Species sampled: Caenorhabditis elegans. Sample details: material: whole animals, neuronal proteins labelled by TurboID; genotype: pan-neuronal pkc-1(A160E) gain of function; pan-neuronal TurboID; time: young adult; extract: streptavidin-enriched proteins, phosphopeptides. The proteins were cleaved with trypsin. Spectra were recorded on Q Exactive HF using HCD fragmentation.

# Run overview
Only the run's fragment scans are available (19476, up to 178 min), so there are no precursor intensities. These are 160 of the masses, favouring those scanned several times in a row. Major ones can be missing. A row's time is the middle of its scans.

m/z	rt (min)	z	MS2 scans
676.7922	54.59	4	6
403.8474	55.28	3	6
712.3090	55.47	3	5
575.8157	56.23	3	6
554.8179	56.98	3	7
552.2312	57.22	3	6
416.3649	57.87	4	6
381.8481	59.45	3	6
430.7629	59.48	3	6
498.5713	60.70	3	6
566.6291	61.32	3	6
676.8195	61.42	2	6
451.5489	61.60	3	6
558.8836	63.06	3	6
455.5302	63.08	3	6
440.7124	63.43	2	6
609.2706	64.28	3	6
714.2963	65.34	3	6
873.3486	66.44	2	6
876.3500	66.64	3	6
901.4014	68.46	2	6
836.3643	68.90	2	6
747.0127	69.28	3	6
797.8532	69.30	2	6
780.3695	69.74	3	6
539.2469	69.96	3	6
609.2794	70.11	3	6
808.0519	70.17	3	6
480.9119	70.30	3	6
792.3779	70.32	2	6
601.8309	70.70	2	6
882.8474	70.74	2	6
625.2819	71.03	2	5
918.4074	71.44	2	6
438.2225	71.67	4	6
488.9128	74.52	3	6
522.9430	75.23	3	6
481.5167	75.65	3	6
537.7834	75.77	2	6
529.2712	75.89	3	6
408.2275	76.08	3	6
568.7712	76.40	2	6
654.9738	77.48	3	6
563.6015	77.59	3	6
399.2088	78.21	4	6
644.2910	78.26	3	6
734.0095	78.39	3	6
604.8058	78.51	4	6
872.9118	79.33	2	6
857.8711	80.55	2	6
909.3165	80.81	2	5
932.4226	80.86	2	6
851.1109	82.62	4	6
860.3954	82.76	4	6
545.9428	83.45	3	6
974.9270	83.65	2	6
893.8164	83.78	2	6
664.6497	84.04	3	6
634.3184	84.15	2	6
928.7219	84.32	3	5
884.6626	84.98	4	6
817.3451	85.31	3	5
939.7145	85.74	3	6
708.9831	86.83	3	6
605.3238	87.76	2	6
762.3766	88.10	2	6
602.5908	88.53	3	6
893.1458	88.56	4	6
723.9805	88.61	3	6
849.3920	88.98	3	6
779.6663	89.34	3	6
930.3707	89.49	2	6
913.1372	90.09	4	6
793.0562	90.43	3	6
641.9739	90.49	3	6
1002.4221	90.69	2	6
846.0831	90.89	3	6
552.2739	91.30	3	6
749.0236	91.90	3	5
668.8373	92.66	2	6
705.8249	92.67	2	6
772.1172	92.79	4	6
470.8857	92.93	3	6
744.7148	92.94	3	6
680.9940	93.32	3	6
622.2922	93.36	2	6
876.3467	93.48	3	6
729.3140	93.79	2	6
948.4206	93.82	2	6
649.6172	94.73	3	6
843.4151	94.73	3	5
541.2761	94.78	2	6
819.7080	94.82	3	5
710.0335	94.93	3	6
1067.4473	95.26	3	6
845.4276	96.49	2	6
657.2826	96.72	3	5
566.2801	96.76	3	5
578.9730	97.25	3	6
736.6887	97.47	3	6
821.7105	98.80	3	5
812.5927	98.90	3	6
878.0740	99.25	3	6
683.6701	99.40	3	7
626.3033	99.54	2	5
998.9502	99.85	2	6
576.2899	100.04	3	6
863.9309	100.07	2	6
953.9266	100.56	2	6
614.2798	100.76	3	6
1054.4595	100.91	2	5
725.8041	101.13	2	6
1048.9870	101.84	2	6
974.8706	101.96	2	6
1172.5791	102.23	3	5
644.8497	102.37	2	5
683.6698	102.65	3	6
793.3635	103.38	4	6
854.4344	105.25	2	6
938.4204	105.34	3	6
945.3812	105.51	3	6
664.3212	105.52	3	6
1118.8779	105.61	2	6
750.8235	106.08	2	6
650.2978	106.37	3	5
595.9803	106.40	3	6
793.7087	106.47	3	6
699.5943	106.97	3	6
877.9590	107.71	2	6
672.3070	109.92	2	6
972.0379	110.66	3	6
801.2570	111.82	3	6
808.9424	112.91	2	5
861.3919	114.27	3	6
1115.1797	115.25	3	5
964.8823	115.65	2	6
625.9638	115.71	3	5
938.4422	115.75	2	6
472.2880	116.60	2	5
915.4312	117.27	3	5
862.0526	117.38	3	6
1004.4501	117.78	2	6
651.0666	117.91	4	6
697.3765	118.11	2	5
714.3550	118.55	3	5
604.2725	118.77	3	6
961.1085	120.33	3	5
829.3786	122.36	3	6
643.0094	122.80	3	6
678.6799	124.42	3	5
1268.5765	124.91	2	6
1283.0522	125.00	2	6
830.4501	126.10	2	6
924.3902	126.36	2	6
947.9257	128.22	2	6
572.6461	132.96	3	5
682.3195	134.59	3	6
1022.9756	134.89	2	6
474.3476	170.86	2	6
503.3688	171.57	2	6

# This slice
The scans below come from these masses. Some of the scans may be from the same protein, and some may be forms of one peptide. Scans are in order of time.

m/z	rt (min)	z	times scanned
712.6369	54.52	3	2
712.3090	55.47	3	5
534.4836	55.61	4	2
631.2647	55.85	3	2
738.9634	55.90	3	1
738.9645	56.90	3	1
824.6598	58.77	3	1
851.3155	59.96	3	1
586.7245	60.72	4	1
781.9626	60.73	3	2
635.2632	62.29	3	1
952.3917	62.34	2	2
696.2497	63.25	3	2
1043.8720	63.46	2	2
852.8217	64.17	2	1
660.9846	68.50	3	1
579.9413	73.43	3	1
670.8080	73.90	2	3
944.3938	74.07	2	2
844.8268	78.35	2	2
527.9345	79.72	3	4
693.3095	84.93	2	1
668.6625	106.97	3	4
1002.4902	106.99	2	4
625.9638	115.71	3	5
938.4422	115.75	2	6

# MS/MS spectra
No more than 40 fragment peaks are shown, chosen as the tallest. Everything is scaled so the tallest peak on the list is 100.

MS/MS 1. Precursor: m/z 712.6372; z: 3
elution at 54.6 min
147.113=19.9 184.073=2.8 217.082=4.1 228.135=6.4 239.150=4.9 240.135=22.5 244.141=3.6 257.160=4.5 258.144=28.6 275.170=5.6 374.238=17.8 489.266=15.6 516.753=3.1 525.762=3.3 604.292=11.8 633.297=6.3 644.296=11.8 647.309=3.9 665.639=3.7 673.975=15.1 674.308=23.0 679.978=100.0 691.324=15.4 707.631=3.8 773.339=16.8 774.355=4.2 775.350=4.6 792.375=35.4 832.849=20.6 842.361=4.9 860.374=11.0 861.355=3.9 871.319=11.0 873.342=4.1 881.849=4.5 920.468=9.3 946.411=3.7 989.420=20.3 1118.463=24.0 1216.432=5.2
Peptide call: SRT[Phospho]STEESEEKTSN[Deamidated]DVQK
Certainty: 0.90
Protein: Striatin N-terminal domain-containing protein (cash-1, G5EE12)
Annotated peaks: 147.11 (y1), 275.17 (y2), 374.24 (y3), 489.27 (y4), 604.29 (y5), 691.32 (y6), 792.38 (y7), 920.47 (y8), 633.30 (y11²⁺), 244.14 (b2), 871.32 (b7), 1216.43 (b10), 257.16 (y2-H2O), 258.14 (y2-NH3), 674.31 (y6-NH3), 774.36 (y7-H2O), 775.35 (y7-NH3), 644.30 (b6-H3PO4), 773.34 (b7-H3PO4), 860.37 (b8-H3PO4), 989.42 (b9-H3PO4), 1118.46 (b10-H3PO4), 832.85 (b15-H3PO4²⁺), 946.41 (b17-H3PO4²⁺), 679.98 (prec-H3PO4³⁺), 217.08 (int(ES)), 228.14 (int(VQ))

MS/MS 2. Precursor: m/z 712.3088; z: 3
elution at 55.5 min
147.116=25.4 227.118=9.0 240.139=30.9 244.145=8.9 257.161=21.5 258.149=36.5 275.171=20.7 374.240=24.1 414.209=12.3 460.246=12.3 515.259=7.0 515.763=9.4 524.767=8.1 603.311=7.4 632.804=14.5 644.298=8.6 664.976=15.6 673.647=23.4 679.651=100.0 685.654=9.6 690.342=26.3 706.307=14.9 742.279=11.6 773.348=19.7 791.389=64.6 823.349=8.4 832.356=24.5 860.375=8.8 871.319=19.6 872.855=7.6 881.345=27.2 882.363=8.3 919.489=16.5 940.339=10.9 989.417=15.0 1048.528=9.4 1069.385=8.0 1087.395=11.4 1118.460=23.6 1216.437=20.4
Relative to scan 1, the neutral mass is about 0.99 Da lighter. The peaks in common include scan 1's b7, b10, y2 and y3. Moved by the same mass, divided by the ion's charge: that scan's y5 to 603.31, y6 to 690.34, y7 to 791.39, y8 to 919.49, y11²⁺ to 632.80.
Peptide call: SRTS[Phospho]TEESEEKTSNDVQK
Certainty: 0.55
Also possible: SRT[Phospho]STEESEEKTSNDVQK, 0.25; SRTST[Phospho]EESEEKTSNDVQK, 0.15
The doubt is over which residue is modified.
Protein: Striatin N-terminal domain-containing protein (cash-1, G5EE12)
Annotated peaks under the best match: 275.17 (y2), 374.24 (y3), 603.31 (y5), 690.34 (y6), 791.39 (y7), 919.49 (y8), 460.25 (y8²⁺), 1048.53 (y9), 524.77 (y9²⁺), 632.80 (y11²⁺), 742.28 (b6), 871.32 (b7), 1087.40 (b9), 1216.44 (b10), 881.35 (b15²⁺), 257.16 (y2-H2O), 515.76 (y9-H2O²⁺), 414.21 (b4-H3PO4), 515.26 (b5-H3PO4), 644.30 (b6-H3PO4), 773.35 (b7-H3PO4), 860.38 (b8-H3PO4), 940.34 (b8-H2O), 989.42 (b9-H3PO4), 1069.39 (b9-H2O), 1118.46 (b10-H3PO4), 832.36 (b15-H3PO4²⁺), 679.65 (prec-H3PO4³⁺), 706.31 (prec-H2O³⁺)

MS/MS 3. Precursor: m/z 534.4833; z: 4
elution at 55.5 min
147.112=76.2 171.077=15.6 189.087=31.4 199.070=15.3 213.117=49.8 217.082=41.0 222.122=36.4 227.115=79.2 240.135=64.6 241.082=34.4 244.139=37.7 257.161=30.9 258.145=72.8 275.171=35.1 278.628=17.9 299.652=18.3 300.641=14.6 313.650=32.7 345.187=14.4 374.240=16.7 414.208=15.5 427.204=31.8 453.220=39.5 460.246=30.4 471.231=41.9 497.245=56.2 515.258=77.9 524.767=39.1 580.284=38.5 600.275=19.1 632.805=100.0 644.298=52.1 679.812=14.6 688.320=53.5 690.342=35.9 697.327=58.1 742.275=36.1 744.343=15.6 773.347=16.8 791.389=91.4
Relative to scan 1, the neutral mass is about 0.99 Da lighter. The peaks in common include scan 1's b2, y1, y2 and y3. Shifted by that mass, divided by the ion's charge: scan 1's y6 to 690.34, y7 to 791.39, y11²⁺ to 632.81.
Peptide call: SRTS[Phospho]TEESEEKTSNDVQK
Certainty: 0.85
Also possible: SRTST[Phospho]EESEEKTSNDVQK, 0.05; SRT[Phospho]STEESEEKTSNDVQK, 0.05
The doubt is over which residue is modified.
Protein: Striatin N-terminal domain-containing protein (cash-1, G5EE12)
Annotated peaks under the best match: 147.11 (y1), 275.17 (y2), 374.24 (y3), 690.34 (y6), 791.39 (y7), 460.25 (y8²⁺), 524.77 (y9²⁺), 632.81 (y11²⁺), 697.33 (y12²⁺), 244.14 (b2), 345.19 (b3), 742.28 (b6), 257.16 (y2-H2O), 258.15 (y2-NH3), 580.28 (y10-H2O²⁺), 688.32 (y12-H2O²⁺), 227.12 (b2-NH3), 414.21 (b4-H3PO4), 515.26 (b5-H3PO4), 644.30 (b6-H3PO4), 773.35 (b7-H3PO4), 171.08 (int(TS-H2O)), 189.09 (int(TS)), 199.07 (int(ES-H2O)), 217.08 (int(ES))

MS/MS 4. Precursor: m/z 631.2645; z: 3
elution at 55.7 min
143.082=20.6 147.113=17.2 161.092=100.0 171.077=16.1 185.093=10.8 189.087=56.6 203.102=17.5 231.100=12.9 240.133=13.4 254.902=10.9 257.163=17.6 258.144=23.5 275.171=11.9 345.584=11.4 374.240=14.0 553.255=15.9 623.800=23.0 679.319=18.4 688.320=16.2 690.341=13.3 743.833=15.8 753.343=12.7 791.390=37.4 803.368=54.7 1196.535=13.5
Against scan 3, the neutral mass is about 243.13 Da lighter. Recurring here: scan 3's y1, y2, y3, y6 and y7.
Peptide call: TSTEES[Phospho]EEKTSNDVQK
Certainty: 0.98
Protein: Striatin N-terminal domain-containing protein (cash-1, G5EE12)
Annotated peaks: 147.11 (y1), 275.17 (y2), 374.24 (y3), 690.34 (y6), 791.39 (y7), 189.09 (b2), 257.16 (y2-H2O), 258.14 (y2-NH3), 623.80 (y11-H3PO4²⁺), 688.32 (y12-H3PO4²⁺), 803.37 (y14-H3PO4²⁺), 171.08 (b2-H2O), 161.09 (a2), 203.10 (int(TE-CO)), 231.10 (int(TE))

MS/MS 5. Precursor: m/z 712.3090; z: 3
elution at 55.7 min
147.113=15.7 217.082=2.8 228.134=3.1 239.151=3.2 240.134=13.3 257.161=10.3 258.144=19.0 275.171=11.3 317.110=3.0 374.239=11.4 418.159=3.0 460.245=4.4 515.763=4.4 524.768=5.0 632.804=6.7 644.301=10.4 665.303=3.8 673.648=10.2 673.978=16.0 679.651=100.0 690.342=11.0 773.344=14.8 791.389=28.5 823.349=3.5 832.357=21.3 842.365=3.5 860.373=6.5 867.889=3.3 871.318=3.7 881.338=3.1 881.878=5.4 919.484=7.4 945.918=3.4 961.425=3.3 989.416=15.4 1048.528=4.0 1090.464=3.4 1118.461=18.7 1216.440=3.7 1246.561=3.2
Peptide call: S[Phospho]RTSTEESEEKTSNDVQK
Certainty: 0.35
Also possible: SRTS[Phospho]TEESEEKTSNDVQK, 0.30; SRT[Phospho]STEESEEKTSNDVQK, 0.15; SRTST[Phospho]EESEEKTSNDVQK, 0.15
The doubt is over which residue is modified.
Protein: Striatin N-terminal domain-containing protein (cash-1, G5EE12)
Annotated peaks under the best match: 147.11 (y1), 275.17 (y2), 374.24 (y3), 690.34 (y6), 791.39 (y7), 919.48 (y8), 460.25 (y8²⁺), 1048.53 (y9), 524.77 (y9²⁺), 632.80 (y11²⁺), 871.32 (b7), 1216.44 (b10), 881.34 (b15²⁺), 257.16 (y2-H2O), 258.14 (y2-NH3), 515.76 (y9-H2O²⁺), 644.30 (b6-H3PO4), 773.34 (b7-H3PO4), 860.37 (b8-H3PO4), 989.42 (b9-H3PO4), 1118.46 (b10-H3PO4), 1246.56 (b11-H3PO4), 832.36 (b15-H3PO4²⁺), 945.92 (b17-H3PO4²⁺), 679.65 (prec-H3PO4³⁺), 217.08 (int(ES)), 228.13 (int(VQ)), 317.11 (int(SND)), 418.16 (int(TSND))

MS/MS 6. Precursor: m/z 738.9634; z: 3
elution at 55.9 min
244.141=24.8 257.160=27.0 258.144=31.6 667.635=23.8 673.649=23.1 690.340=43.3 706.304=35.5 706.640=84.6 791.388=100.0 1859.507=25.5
Peptide call: SRTS[Phospho]TEES[Phospho]EEKTSNDVQK
Certainty: 0.15
Also possible: SRT[Phospho]S[Phospho]TEESEEKTSNDVQK, 0.10; SRT[Phospho]STEES[Phospho]EEKTSNDVQK, 0.10; SRTS[Phospho]T[Phospho]EESEEKTSNDVQK, 0.05
The doubt is over which residue is modified.
Protein: Striatin N-terminal domain-containing protein (cash-1, G5EE12), if the peptide is right
Annotated peaks under the best match: 690.34 (y6), 791.39 (y7), 244.14 (b2), 257.16 (y2-H2O), 258.14 (y2-NH3), 706.30 (prec-H3PO4³⁺), 706.64 (prec-H3PO4³⁺+i)

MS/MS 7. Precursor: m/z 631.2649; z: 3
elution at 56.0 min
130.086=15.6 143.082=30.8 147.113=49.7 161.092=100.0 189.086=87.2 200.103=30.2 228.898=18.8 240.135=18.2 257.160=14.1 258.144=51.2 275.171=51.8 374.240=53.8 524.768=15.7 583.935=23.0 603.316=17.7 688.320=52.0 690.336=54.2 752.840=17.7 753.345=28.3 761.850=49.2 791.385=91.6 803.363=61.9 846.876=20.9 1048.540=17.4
The same precursor as scan 4 and at about the same time. Shared peaks include that scan's b2, y1, y2, y3, y6 and y7.
Peptide call: TSTEES[Phospho]EEKTSNDVQK
Certainty: 0.98
Protein: Striatin N-terminal domain-containing protein (cash-1, G5EE12)
Annotated peaks: 147.11 (y1), 275.17 (y2), 374.24 (y3), 603.32 (y5), 690.34 (y6), 791.39 (y7), 1048.54 (y9), 524.77 (y9²⁺), 189.09 (b2), 130.09 (y1-NH3), 257.16 (y2-H2O), 258.14 (y2-NH3), 688.32 (y12-H3PO4²⁺), 752.84 (y13-H3PO4²⁺), 803.36 (y14-H3PO4²⁺), 846.88 (y15-H3PO4²⁺), 161.09 (a2), 753.35 (y13-H3PO4²⁺+i)

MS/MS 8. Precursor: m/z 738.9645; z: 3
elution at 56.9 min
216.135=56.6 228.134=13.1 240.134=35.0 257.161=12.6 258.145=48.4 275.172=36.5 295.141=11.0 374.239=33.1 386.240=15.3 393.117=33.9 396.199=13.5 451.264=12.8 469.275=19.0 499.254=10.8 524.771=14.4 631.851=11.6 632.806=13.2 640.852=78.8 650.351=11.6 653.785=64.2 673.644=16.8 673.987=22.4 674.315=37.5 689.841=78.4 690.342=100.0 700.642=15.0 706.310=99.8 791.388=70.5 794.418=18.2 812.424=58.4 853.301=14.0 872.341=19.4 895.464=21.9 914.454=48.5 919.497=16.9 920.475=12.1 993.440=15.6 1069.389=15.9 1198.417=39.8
Peptide call: S[Phospho]RTS[Phospho]TEESEEKTSNDVQK
Certainty: 0.20
Also possible: SRTS[Phospho]T[Phospho]EESEEKTSNDVQK, 0.20; S[Phospho]RTST[Phospho]EESEEKTSNDVQK, 0.15; SRT[Phospho]S[Phospho]TEESEEKTSNDVQK, 0.15
The doubt is over which residue is modified.
Protein: Striatin N-terminal domain-containing protein (cash-1, G5EE12), if the peptide is right
Annotated peaks under the best match: 275.17 (y2), 374.24 (y3), 690.34 (y6), 791.39 (y7), 396.20 (y7²⁺), 919.50 (y8), 524.77 (y9²⁺), 632.81 (y11²⁺), 257.16 (y2-H2O), 258.15 (y2-NH3), 853.30 (b7-H3PO4), 1069.39 (b9-H3PO4), 1198.42 (b10-H3PO4), 872.34 (b15-H3PO4²⁺), 706.31 (prec-H3PO4³⁺), 228.13 (int(VQ))

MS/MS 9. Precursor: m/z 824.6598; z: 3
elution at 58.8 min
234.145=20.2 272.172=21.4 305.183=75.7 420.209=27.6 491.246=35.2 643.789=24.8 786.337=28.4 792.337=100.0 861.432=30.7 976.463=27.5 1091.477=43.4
Peptide call: KEKSDS[Phospho]DSDDGHDDAALDADASK
Certainty: 0.30
Also possible: KEKS[Phospho]DSDSDDGHDDAALDADASK, 0.30; KEKSDSDS[Phospho]DDGHDDAALDADASK, 0.30
The doubt is over which residue is modified.
Protein: Striatin N-terminal domain-containing protein (cash-1, G5EE12)
Annotated peaks under the best match: 234.15 (y2), 305.18 (y3), 420.21 (y4), 491.25 (y5), 861.43 (y9), 976.46 (y10), 1091.48 (y11)

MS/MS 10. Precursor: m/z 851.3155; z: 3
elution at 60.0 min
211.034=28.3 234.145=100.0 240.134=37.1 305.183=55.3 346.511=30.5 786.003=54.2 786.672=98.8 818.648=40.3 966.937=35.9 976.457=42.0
Peptide call: KEKSDS[Phospho]DS[Phospho]DDGHDDAALDADASK
Certainty: 0.20
Also possible: KEKS[Phospho]DS[Phospho]DSDDGHDDAALDADASK, 0.20; KEKS[Phospho]DSDS[Phospho]DDGHDDAALDADASK, 0.20
The doubt is over which residue is modified.
Protein: Striatin N-terminal domain-containing protein (cash-1, G5EE12), if the peptide is right
Annotated peaks under the best match: 234.15 (y2), 305.18 (y3), 976.46 (y10), 240.13 (b2-H2O), 818.65 (prec-H3PO4³⁺)

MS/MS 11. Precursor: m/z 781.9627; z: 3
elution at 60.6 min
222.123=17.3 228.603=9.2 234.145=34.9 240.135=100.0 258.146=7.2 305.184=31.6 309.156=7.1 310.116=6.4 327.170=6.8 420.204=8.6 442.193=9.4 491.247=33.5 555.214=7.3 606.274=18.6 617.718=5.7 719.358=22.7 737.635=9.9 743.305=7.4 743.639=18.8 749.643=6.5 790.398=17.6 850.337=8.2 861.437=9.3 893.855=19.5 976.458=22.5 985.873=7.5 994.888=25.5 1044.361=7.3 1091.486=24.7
Peptide call: EKSDSDS[Phospho]DDGHDDAALDADASK
Certainty: 0.70
Also possible: EKSDS[Phospho]DSDDGHDDAALDADASK, 0.25
The doubt is over which residue is modified.
Protein: Striatin N-terminal domain-containing protein (cash-1, G5EE12)
Annotated peaks under the best match: 234.15 (y2), 305.18 (y3), 420.20 (y4), 491.25 (y5), 606.27 (y6), 719.36 (y7), 790.40 (y8), 861.44 (y9), 976.46 (y10), 1091.49 (y11), 258.15 (b2), 850.34 (y17-H3PO4²⁺), 893.86 (y18-H3PO4²⁺), 994.89 (y20-H3PO4²⁺), 240.14 (b2-H2O), 327.17 (b3-H2O), 442.19 (b4-H2O), 310.12 (int(DGH))

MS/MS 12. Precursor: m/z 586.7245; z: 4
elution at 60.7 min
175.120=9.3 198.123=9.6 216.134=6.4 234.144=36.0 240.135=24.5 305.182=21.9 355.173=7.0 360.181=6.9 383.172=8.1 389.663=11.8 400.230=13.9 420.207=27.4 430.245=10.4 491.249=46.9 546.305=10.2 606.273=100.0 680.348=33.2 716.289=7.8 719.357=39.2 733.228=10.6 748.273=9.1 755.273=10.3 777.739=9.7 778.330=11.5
Peptide call: EKSDSDS[Phospho]DDGHDDAALDADASK
Certainty: 0.35
Also possible: EKSDS[Phospho]DSDDGHDDAALDADASK, 0.30; EKS[Phospho]DSDSDDGHDDAALDADASK, 0.25
The doubt is over which residue is modified.
Protein: Striatin N-terminal domain-containing protein (cash-1, G5EE12)
Annotated peaks under the best match: 234.14 (y2), 305.18 (y3), 420.21 (y4), 491.25 (y5), 606.27 (y6), 719.36 (y7), 360.18 (y7²⁺), 777.74 (b14²⁺), 216.13 (y2-H2O), 240.14 (b2-H2O), 733.23 (b13-H2O²⁺)

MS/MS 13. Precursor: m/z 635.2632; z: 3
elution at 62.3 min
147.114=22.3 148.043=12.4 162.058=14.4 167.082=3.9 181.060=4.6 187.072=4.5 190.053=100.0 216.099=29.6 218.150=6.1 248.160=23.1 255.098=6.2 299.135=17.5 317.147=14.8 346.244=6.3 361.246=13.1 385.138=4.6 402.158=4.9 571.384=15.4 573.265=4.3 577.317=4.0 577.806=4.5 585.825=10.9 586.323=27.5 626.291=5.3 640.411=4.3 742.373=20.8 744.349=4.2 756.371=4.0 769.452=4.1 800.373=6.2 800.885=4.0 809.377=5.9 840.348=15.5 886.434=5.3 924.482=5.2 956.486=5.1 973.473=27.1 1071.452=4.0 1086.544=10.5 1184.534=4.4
Peptide call: [Acetyl]-M[Oxidation]EDASQLSNS[Phospho]QNDKAK
Certainty: 0.90
Also possible: [Acetyl]-M[Oxidation]EDASQLS[Phospho]NSQNDKAK, 0.05
The doubt is over which residue is modified.
Protein: Striatin N-terminal domain-containing protein (cash-1, G5EE12)
Annotated peaks under the best match: 147.11 (y1), 218.15 (y2), 346.24 (y3), 1071.45 (y9), 1184.53 (y10), 190.05 (b1), 886.43 (y8-H3PO4), 973.47 (y9-H3PO4), 1086.54 (y10-H3PO4), 744.35 (y14-H3PO4²⁺), 255.10 (b2-CH4SO), 162.06 (a1), 187.07 (int(DA)), 216.10 (int(SQ))

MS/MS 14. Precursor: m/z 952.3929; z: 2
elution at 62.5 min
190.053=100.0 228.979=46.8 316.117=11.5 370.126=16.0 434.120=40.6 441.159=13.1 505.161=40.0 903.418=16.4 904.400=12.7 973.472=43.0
Peptide call: [Acetyl]-M[Oxidation]EDASQLSNS[Phospho]QNDKAK
Certainty: 0.65
Also possible: [Acetyl]-M[Oxidation]EDASQLS[Phospho]NSQNDKAK, 0.25
The doubt is over which residue is modified.
Protein: Striatin N-terminal domain-containing protein (cash-1, G5EE12)
Annotated peaks under the best match: 190.05 (b1), 434.12 (b3), 505.16 (b4), 973.47 (y9-H3PO4), 370.13 (b3-CH4SO), 441.16 (b4-CH4SO), 903.42 (prec-H3PO4²⁺), 316.12 (int(EDA))

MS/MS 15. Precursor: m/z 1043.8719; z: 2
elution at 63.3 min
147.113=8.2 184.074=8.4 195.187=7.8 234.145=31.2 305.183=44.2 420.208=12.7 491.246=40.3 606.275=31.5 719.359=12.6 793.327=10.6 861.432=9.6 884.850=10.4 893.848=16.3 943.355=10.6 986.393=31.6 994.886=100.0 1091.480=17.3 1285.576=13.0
Peptide call: SDSDS[Phospho]DDGHDDAALDADASK
Certainty: 0.55
Also possible: SDS[Phospho]DSDDGHDDAALDADASK, 0.40
The doubt is over which residue is modified.
Protein: Striatin N-terminal domain-containing protein (cash-1, G5EE12)
Annotated peaks under the best match: 147.11 (y1), 234.15 (y2), 305.18 (y3), 420.21 (y4), 491.25 (y5), 606.28 (y6), 719.36 (y7), 861.43 (y9), 1091.48 (y11), 1285.58 (y13), 893.85 (y18-H3PO4²⁺), 994.89 (prec-H3PO4²⁺)

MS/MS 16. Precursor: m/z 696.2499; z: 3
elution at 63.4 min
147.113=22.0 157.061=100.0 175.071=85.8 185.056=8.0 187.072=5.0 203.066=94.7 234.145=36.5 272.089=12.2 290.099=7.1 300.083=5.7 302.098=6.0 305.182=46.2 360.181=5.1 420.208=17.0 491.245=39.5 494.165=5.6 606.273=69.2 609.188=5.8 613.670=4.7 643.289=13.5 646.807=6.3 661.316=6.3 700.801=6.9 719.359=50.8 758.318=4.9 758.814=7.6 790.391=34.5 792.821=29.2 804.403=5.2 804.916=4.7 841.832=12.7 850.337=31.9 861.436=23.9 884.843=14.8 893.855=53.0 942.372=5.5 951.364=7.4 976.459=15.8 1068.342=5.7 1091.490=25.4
Peptide call: SDSDS[Phospho]DDGHDDAALDADASK
Certainty: 0.98
Protein: Striatin N-terminal domain-containing protein (cash-1, G5EE12)
Annotated peaks: 147.11 (y1), 234.15 (y2), 305.18 (y3), 420.21 (y4), 491.25 (y5), 606.27 (y6), 719.36 (y7), 360.18 (y7²⁺), 790.39 (y8), 861.44 (y9), 976.46 (y10), 1091.49 (y11), 643.29 (y13²⁺), 700.80 (y14²⁺), 758.32 (y15²⁺), 203.07 (b2), 290.10 (b3), 792.82 (y16-H3PO4²⁺), 850.34 (y17-H3PO4²⁺), 893.86 (y18-H3PO4²⁺), 951.36 (y19-H3PO4²⁺), 185.06 (b2-H2O), 272.09 (b3-H2O), 175.07 (a2), 187.07 (int(DA)), 302.10 (int(DDA)), 758.81 (y15²⁺+i)

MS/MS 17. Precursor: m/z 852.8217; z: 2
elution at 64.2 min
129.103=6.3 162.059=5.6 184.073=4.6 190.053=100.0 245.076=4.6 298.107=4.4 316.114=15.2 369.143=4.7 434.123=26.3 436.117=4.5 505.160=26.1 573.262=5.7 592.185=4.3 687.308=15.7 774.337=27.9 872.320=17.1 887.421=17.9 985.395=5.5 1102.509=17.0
Against scan 13, the neutral mass is about 199.14 Da lighter. Shared peaks include scan 13's b1. Shifted by that mass: scan 13's y9 to 872.32 (y7 here), y10 to 985.40 (y8 here).
Peptide call: [Acetyl]-M[Oxidation]EDASQLSNS[Phospho]QNDK
Certainty: 0.95
Protein: Striatin N-terminal domain-containing protein (cash-1, G5EE12)
Annotated peaks: 872.32 (y7), 985.40 (y8), 190.05 (b1), 434.12 (b3), 505.16 (b4), 592.19 (b5), 129.10 (y1-H2O), 573.26 (y5-H3PO4), 687.31 (y6-H3PO4), 774.34 (y7-H3PO4), 887.42 (y8-H3PO4), 1102.51 (y10-H3PO4), 162.06 (a1), 245.08 (int(ED)), 316.11 (int(EDA))

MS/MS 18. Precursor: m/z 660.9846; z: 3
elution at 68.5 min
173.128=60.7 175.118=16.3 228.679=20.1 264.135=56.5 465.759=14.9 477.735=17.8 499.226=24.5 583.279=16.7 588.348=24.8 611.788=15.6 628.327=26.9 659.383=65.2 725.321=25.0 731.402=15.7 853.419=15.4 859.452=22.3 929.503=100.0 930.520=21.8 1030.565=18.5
Peptide call: SRDAS[Phospho]PEKTPTESVQLR
Certainty: 0.75
Also possible: S[Phospho]RDASPEKTPTESVQLR, 0.15
The doubt is over which residue is modified.
Protein: Partitioning defective protein 3 (par-3, Q17353)
Annotated peaks under the best match: 175.12 (y1), 731.40 (y6), 929.50 (y8), 1030.57 (y9), 499.23 (b5-H3PO4), 725.32 (b7-H3PO4), 853.42 (b8-H3PO4), 477.74 (b9-H3PO4²⁺), 628.33 (prec-H3PO4³⁺)

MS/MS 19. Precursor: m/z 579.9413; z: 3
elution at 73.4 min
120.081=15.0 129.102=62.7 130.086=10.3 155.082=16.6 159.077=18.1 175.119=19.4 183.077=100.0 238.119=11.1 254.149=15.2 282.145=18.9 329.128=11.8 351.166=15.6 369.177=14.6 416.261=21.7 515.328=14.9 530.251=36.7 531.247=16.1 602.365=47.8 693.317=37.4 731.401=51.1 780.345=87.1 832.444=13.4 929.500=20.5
Peptide call: DAS[Phospho]PEKTPTESVQLR
Certainty: 0.80
Also possible: DASPEKT[Phospho]PTESVQLR, 0.15
The doubt is over which residue is modified.
Protein: Partitioning defective protein 3 (par-3, Q17353)
Annotated peaks under the best match: 175.12 (y1), 416.26 (y3), 515.33 (y4), 602.37 (y5), 731.40 (y6), 832.44 (y7), 929.50 (y8), 159.08 (a2)

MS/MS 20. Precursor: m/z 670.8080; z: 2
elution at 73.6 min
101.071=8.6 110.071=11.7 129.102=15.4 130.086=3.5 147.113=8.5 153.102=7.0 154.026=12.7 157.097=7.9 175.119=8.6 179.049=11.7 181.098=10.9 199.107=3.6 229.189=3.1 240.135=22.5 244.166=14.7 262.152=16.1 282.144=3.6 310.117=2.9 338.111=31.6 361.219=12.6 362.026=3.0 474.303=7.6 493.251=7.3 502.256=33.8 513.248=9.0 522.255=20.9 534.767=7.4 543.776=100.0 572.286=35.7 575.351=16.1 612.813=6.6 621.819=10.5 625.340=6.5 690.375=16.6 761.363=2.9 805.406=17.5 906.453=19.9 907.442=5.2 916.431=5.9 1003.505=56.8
Peptide call: VGT[Phospho]PTDDTIVSR
Certainty: 0.99
Protein: Tumor protein p53-inducible protein 11 (CELE_Y9C12A.1, Q9N4P4)
Annotated peaks: 175.12 (y1), 262.15 (y2), 361.22 (y3), 474.30 (y4), 575.35 (y5), 690.38 (y6), 805.41 (y7), 906.45 (y8), 1003.51 (y9), 502.26 (y9²⁺), 157.10 (b2), 338.11 (b3), 493.25 (y9-H2O²⁺), 543.78 (y10-H3PO4²⁺), 572.29 (y11-H3PO4²⁺), 240.14 (b3-H3PO4), 129.10 (a2), 310.12 (a3), 621.82 (prec-H3PO4²⁺), 181.10 (int(PT-H2O)), 199.11 (int(PT))

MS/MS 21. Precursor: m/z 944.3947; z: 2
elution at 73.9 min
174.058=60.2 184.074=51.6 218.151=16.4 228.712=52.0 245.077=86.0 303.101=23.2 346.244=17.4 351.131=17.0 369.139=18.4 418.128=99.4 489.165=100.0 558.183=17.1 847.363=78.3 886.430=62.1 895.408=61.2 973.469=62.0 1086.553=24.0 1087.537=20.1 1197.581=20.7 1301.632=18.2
Relative to scan 13, the neutral mass is about 15.99 Da lighter. The peaks in common include scan 13's y2 and y3. Shifted by that mass: scan 13's b1 to 174.06.
Peptide call: [Acetyl]-MEDASQLSNS[Phospho]QNDKAK
Certainty: 0.90
Also possible: [Acetyl]-MEDASQLS[Phospho]NSQNDKAK, 0.10
The doubt is over which residue is modified.
Protein: Striatin N-terminal domain-containing protein (cash-1, G5EE12)
Annotated peaks under the best match: 218.15 (y2), 346.24 (y3), 174.06 (b1), 303.10 (b2), 418.13 (b3), 489.17 (b4), 886.43 (y8-H3PO4), 973.47 (y9-H3PO4), 1086.55 (y10-H3PO4), 558.18 (b5-H2O), 895.41 (prec-H3PO4²⁺), 245.08 (int(ED))

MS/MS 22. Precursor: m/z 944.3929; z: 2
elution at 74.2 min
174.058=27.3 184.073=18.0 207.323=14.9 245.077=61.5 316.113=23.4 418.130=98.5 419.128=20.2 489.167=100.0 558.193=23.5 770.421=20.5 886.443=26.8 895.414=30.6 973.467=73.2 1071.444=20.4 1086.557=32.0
Same precursor as scan 21 and at about the same time. Recurring here: scan 21's b1, b3 and b4.
Peptide call: [Acetyl]-MEDASQLSNS[Phospho]QNDKAK
Certainty: 0.80
Also possible: [Acetyl]-MEDASQLS[Phospho]NSQNDKAK, 0.10
The doubt is over which residue is modified.
Protein: Striatin N-terminal domain-containing protein (cash-1, G5EE12)
Annotated peaks under the best match: 1071.44 (y9), 174.06 (b1), 418.13 (b3), 489.17 (b4), 886.44 (y8-H3PO4), 973.47 (y9-H3PO4), 1086.56 (y10-H3PO4), 558.19 (b5-H2O), 895.41 (prec-H3PO4²⁺), 245.08 (int(ED)), 316.11 (int(EDA))

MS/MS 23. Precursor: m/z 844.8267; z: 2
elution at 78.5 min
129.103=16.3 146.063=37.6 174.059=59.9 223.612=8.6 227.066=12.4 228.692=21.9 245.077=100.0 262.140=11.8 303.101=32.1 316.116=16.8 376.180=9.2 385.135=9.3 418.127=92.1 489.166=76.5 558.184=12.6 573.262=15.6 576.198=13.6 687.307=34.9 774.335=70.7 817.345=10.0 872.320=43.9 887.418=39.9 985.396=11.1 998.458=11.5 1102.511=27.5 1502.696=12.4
Relative to scan 17, this peptide measures about 15.99 Da lighter. Recurring here: scan 17's y7 and y8. Shifted by that mass: scan 17's b1 to 174.06, b3 to 418.13, b4 to 489.17, b5 to 576.20.
Peptide call: [Acetyl]-MEDASQLSNS[Phospho]QNDK
Certainty: 0.99
Protein: Striatin N-terminal domain-containing protein (cash-1, G5EE12)
Annotated peaks: 262.14 (y2), 376.18 (y3), 872.32 (y7), 985.40 (y8), 174.06 (b1), 303.10 (b2), 418.13 (b3), 489.17 (b4), 576.20 (b5), 817.35 (b7), 129.10 (y1-H2O), 573.26 (y5-H3PO4), 687.31 (y6-H3PO4), 774.34 (y7-H3PO4), 887.42 (y8-H3PO4), 1102.51 (y10-H3PO4), 558.18 (b5-H2O), 146.06 (a1), 227.07 (int(ED-H2O)), 245.08 (int(ED)), 316.12 (int(EDA))

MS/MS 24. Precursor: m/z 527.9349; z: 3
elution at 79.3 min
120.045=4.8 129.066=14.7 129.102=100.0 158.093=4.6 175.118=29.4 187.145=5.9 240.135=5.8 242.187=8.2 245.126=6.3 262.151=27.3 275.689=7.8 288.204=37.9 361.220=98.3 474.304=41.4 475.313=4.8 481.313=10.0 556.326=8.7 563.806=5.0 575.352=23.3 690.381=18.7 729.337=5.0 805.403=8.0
Relative to scan 20, this peptide measures about 241.18 Da heavier. Recurring here: scan 20's y1, y2, y3, y4, y5, y6 and y7.
Peptide call: LKVGT[Phospho]PTDDTIVSR
Certainty: 0.90
Also possible: LKVGTPT[Phospho]DDTIVSR, 0.05
The doubt is over which residue is modified.
Protein: Tumor protein p53-inducible protein 11 (CELE_Y9C12A.1, Q9N4P4)
Annotated peaks under the best match: 175.12 (y1), 262.15 (y2), 361.22 (y3), 474.30 (y4), 575.35 (y5), 690.38 (y6), 805.40 (y7), 242.19 (b2), 158.09 (y1-NH3), 245.13 (y2-NH3), 481.31 (b5-H3PO4)

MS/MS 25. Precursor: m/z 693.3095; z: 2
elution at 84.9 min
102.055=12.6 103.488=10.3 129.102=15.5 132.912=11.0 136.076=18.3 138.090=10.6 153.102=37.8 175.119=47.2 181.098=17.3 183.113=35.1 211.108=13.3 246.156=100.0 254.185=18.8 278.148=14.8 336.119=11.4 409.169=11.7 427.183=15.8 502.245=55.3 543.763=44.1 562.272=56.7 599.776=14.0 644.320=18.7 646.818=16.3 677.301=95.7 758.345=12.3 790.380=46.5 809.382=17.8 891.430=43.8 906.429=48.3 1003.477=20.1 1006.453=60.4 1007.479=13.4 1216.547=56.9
Peptide call: VS[Phospho]IDTIDSYHR
Certainty: 0.99
Protein: Uncharacterized protein (CELE_ZK742.6, A3FPJ7)
Annotated peaks: 175.12 (y1), 562.27 (y4), 677.30 (y5), 790.38 (y6), 891.43 (y7), 1006.45 (y8), 644.32 (prec-H3PO4²⁺), 136.08 (Imm-Y)

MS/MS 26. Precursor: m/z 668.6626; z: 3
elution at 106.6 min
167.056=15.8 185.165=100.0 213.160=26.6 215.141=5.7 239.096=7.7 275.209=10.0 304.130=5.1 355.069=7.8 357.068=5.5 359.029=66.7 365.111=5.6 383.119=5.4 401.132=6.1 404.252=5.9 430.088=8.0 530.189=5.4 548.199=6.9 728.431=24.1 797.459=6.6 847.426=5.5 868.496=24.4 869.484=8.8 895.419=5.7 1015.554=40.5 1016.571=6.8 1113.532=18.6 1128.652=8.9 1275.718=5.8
Peptide call: VIEDSSFLFAS[Phospho]PVQEKK
Certainty: 0.99
Protein: Tumor protein p53-inducible protein 11 (CELE_Y9C12A.1, Q9N4P4)
Annotated peaks: 275.21 (y2), 404.25 (y3), 728.43 (y6), 895.42 (y7), 1113.53 (y9), 213.16 (b2), 797.46 (y7-H3PO4), 868.50 (y8-H3PO4), 1015.55 (y9-H3PO4), 1128.65 (y10-H3PO4), 1275.72 (y11-H3PO4), 847.43 (y15-H3PO4²⁺), 185.17 (a2)

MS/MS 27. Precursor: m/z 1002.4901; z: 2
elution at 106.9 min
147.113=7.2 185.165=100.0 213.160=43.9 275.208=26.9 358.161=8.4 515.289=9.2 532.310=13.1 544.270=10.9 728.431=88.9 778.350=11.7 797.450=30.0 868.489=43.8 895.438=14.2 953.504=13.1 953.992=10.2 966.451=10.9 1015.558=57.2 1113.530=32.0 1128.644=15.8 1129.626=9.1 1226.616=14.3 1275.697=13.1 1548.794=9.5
Same neutral mass as scan 26, in a different charge state and at about the same time. The peaks in common include that scan's b2, y2, y6, y7 and y9.
Peptide call: VIEDSSFLFAS[Phospho]PVQEKK
Certainty: 0.99
Protein: Tumor protein p53-inducible protein 11 (CELE_Y9C12A.1, Q9N4P4)
Annotated peaks: 147.11 (y1), 275.21 (y2), 532.31 (y4), 728.43 (y6), 895.44 (y7), 1113.53 (y9), 1226.62 (y10), 213.16 (b2), 515.29 (y4-NH3), 797.45 (y7-H3PO4), 868.49 (y8-H3PO4), 1015.56 (y9-H3PO4), 1128.64 (y10-H3PO4), 1275.70 (y11-H3PO4), 185.17 (a2), 953.50 (prec-H3PO4²⁺), 358.16 (int(IED))

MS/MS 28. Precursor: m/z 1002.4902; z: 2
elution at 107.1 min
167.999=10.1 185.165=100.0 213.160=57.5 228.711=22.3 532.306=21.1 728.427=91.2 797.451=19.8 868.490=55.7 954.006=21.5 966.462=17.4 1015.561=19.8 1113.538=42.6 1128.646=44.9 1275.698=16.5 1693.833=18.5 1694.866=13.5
Same neutral mass as scan 26, at another charge. Shared peaks include scan 26's b2, y6 and y9.
Peptide call: VIEDSSFLFAS[Phospho]PVQEKK
Certainty: 0.99
Protein: Tumor protein p53-inducible protein 11 (CELE_Y9C12A.1, Q9N4P4)
Annotated peaks: 532.31 (y4), 728.43 (y6), 966.46 (y8), 1113.54 (y9), 213.16 (b2), 797.45 (y7-H3PO4), 868.49 (y8-H3PO4), 1015.56 (y9-H3PO4), 1128.65 (y10-H3PO4), 1275.70 (y11-H3PO4), 1693.83 (y15-H3PO4), 185.17 (a2)

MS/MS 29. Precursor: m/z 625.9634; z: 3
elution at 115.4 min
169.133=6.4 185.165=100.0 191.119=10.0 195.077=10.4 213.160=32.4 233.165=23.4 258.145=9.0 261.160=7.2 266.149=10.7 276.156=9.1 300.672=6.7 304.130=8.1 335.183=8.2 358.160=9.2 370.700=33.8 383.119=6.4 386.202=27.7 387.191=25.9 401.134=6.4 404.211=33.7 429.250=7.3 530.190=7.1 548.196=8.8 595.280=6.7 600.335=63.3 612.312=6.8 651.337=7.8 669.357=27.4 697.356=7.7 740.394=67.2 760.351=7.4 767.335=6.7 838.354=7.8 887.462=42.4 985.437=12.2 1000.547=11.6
Against scan 27, this peptide measures about 128.10 Da lighter. Recurring here: that scan's b2. Shifted by that mass: that scan's y4 to 404.21 (y3 here), y6 to 600.34 (y5 here), y7 to 767.34 (y6 here), y9 to 985.44 (y8 here).
Peptide call: VIEDSSFLFAS[Phospho]PVQEK
Certainty: 0.99
Protein: Tumor protein p53-inducible protein 11 (CELE_Y9C12A.1, Q9N4P4)
Annotated peaks: 276.16 (y2), 404.21 (y3), 600.34 (y5), 300.67 (y5²⁺), 767.34 (y6), 985.44 (y8), 213.16 (b2), 258.15 (y2-H2O), 386.20 (y3-H2O), 387.19 (y3-NH3), 669.36 (y6-H3PO4), 335.18 (y6-H3PO4²⁺), 740.39 (y7-H3PO4), 370.70 (y7-H3PO4²⁺), 887.46 (y8-H3PO4), 1000.55 (y9-H3PO4), 760.35 (b7-H2O), 185.17 (a2), 233.17 (int(FL-CO)), 261.16 (int(FL)), 358.16 (int(IED))

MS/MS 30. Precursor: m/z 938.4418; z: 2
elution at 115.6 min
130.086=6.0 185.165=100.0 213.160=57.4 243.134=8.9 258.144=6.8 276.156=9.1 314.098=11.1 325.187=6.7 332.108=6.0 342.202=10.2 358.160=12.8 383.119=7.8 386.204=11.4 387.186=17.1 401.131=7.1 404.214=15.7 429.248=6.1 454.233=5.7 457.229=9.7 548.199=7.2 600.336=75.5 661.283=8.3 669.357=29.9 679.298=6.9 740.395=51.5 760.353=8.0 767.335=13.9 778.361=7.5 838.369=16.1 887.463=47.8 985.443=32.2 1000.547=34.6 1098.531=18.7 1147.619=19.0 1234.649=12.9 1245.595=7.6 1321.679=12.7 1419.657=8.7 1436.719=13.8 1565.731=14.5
The same neutral mass as scan 29, in a different charge state and at about the same time. Recurring here: scan 29's b2, y2, y3, y5, y6 and y8.
Peptide call: VIEDSSFLFAS[Phospho]PVQEK
Certainty: 0.99
Protein: Tumor protein p53-inducible protein 11 (CELE_Y9C12A.1, Q9N4P4)
Annotated peaks: 276.16 (y2), 404.21 (y3), 600.34 (y5), 767.34 (y6), 838.37 (y7), 985.44 (y8), 1098.53 (y9), 1245.60 (y10), 1419.66 (y12), 213.16 (b2), 342.20 (b3), 457.23 (b4), 778.36 (b7), 130.09 (y1-NH3), 258.14 (y2-H2O), 386.20 (y3-H2O), 387.19 (y3-NH3), 669.36 (y6-H3PO4), 740.40 (y7-H3PO4), 887.46 (y8-H3PO4), 1000.55 (y9-H3PO4), 1147.62 (y10-H3PO4), 1234.65 (y11-H3PO4), 1321.68 (y12-H3PO4), 1436.72 (y13-H3PO4), 760.35 (b7-H2O), 185.17 (a2), 243.13 (int(IE)), 314.10 (int(EDS-H2O)), 325.19 (int(PVQ)), 332.11 (int(EDS)), 358.16 (int(IED)), 454.23 (int(PVQE))

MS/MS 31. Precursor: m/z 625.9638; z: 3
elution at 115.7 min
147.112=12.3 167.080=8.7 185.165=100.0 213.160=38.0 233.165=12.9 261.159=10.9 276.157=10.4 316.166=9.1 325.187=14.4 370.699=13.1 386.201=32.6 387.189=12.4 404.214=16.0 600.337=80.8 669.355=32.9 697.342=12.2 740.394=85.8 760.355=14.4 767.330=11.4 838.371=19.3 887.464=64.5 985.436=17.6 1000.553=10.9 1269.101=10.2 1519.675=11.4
Same neutral mass as scan 30, at another charge and at about the same time. The peaks in common include that scan's b2, y2, y3, y5, y6, y7 and y8.
Peptide call: VIEDSSFLFAS[Phospho]PVQEK
Certainty: 0.99
Protein: Tumor protein p53-inducible protein 11 (CELE_Y9C12A.1, Q9N4P4)
Annotated peaks: 147.11 (y1), 276.16 (y2), 404.21 (y3), 600.34 (y5), 767.33 (y6), 838.37 (y7), 985.44 (y8), 213.16 (b2), 386.20 (y3-H2O), 387.19 (y3-NH3), 669.36 (y6-H3PO4), 740.39 (y7-H3PO4), 370.70 (y7-H3PO4²⁺), 887.46 (y8-H3PO4), 1000.55 (y9-H3PO4), 760.36 (b7-H2O), 185.17 (a2), 233.17 (int(FL-CO)), 261.16 (int(FL)), 325.19 (int(PVQ))

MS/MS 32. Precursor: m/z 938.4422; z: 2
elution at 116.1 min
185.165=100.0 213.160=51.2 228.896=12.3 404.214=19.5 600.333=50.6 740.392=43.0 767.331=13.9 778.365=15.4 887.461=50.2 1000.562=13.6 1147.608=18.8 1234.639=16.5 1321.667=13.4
Same neutral mass as scan 31, at another charge and at about the same time. The peaks in common include that scan's b2, y3, y5 and y6.
Peptide call: VIEDSSFLFAS[Phospho]PVQEK
Certainty: 0.99
Protein: Tumor protein p53-inducible protein 11 (CELE_Y9C12A.1, Q9N4P4)
Annotated peaks: 404.21 (y3), 600.33 (y5), 767.33 (y6), 213.16 (b2), 778.37 (b7), 740.39 (y7-H3PO4), 887.46 (y8-H3PO4), 1000.56 (y9-H3PO4), 1147.61 (y10-H3PO4), 1234.64 (y11-H3PO4), 1321.67 (y12-H3PO4), 185.17 (a2)

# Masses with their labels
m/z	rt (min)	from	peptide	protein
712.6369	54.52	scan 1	SRT[Phospho]STEESEEKTSN[Deamidated]DVQK	cash-1
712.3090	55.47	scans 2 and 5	SRTS[Phospho]TEESEEKTSNDVQK (site uncertain)	cash-1
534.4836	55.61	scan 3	SRTS[Phospho]TEESEEKTSNDVQK (site uncertain)	cash-1
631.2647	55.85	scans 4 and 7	TSTEES[Phospho]EEKTSNDVQK	cash-1
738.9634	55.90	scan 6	SRTS[Phospho]TEES[Phospho]EEKTSNDVQK (only a guess)	cash-1, if the peptide is right
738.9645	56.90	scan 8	S[Phospho]RTS[Phospho]TEESEEKTSNDVQK (only a guess)	cash-1, if the peptide is right
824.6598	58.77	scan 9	KEKSDS[Phospho]DSDDGHDDAALDADASK (site uncertain)	cash-1
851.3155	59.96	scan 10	KEKSDS[Phospho]DS[Phospho]DDGHDDAALDADASK (only a guess)	cash-1, if the peptide is right
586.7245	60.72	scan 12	EKSDSDS[Phospho]DDGHDDAALDADASK (site uncertain)	cash-1
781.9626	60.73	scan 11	EKSDSDS[Phospho]DDGHDDAALDADASK (site uncertain)	cash-1
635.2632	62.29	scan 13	[Acetyl]-M[Oxidation]EDASQLSNS[Phospho]QNDKAK (site uncertain)	cash-1
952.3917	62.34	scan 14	[Acetyl]-M[Oxidation]EDASQLSNS[Phospho]QNDKAK (site uncertain)	cash-1
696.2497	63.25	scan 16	SDSDS[Phospho]DDGHDDAALDADASK	cash-1
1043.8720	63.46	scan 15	SDSDS[Phospho]DDGHDDAALDADASK (site uncertain)	cash-1
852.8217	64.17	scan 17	[Acetyl]-M[Oxidation]EDASQLSNS[Phospho]QNDK	cash-1
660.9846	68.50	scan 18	SRDAS[Phospho]PEKTPTESVQLR (site uncertain)	par-3
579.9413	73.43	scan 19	DAS[Phospho]PEKTPTESVQLR (site uncertain)	par-3
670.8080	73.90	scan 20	VGT[Phospho]PTDDTIVSR	Tumor protein p53-inducible protein 11 (Q9N4P4)
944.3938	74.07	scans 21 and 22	[Acetyl]-MEDASQLSNS[Phospho]QNDKAK (site uncertain)	cash-1
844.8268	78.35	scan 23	[Acetyl]-MEDASQLSNS[Phospho]QNDK	cash-1
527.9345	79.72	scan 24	LKVGT[Phospho]PTDDTIVSR (site uncertain)	Tumor protein p53-inducible protein 11 (Q9N4P4)
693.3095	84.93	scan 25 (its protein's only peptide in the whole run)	VS[Phospho]IDTIDSYHR	Uncharacterized protein (A3FPJ7) (rests on one peptide)
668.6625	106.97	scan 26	VIEDSSFLFAS[Phospho]PVQEKK	Tumor protein p53-inducible protein 11 (Q9N4P4)
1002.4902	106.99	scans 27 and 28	VIEDSSFLFAS[Phospho]PVQEKK	Tumor protein p53-inducible protein 11 (Q9N4P4)
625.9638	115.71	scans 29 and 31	VIEDSSFLFAS[Phospho]PVQEK	Tumor protein p53-inducible protein 11 (Q9N4P4)
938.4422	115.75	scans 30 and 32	VIEDSSFLFAS[Phospho]PVQEK	Tumor protein p53-inducible protein 11 (Q9N4P4)

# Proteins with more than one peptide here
- Scans 1, 2, 3, 4, 5, 7, 9, 11, 12, 13, 14, 15, 16, 17, 21, 22 and 23: 7 peptides of Striatin N-terminal domain-containing protein (cash-1, G5EE12). These scans cover residues 1-16, 190-212 and 258-275 of its 678 residues. Scans 6, 8 and 10 may belong here too.
- Scans 18 and 19: 2 peptides of Partitioning defective protein 3 (par-3, Q17353). These scans cover residues 1031-1047 of its 1379 residues.
- Scans 20, 24, 26, 27, 28, 29, 30, 31 and 32: 4 peptides of Tumor protein p53-inducible protein 11 (CELE_Y9C12A.1, Q9N4P4). These scans cover residues 28-41 and 223-239 of its 258 residues.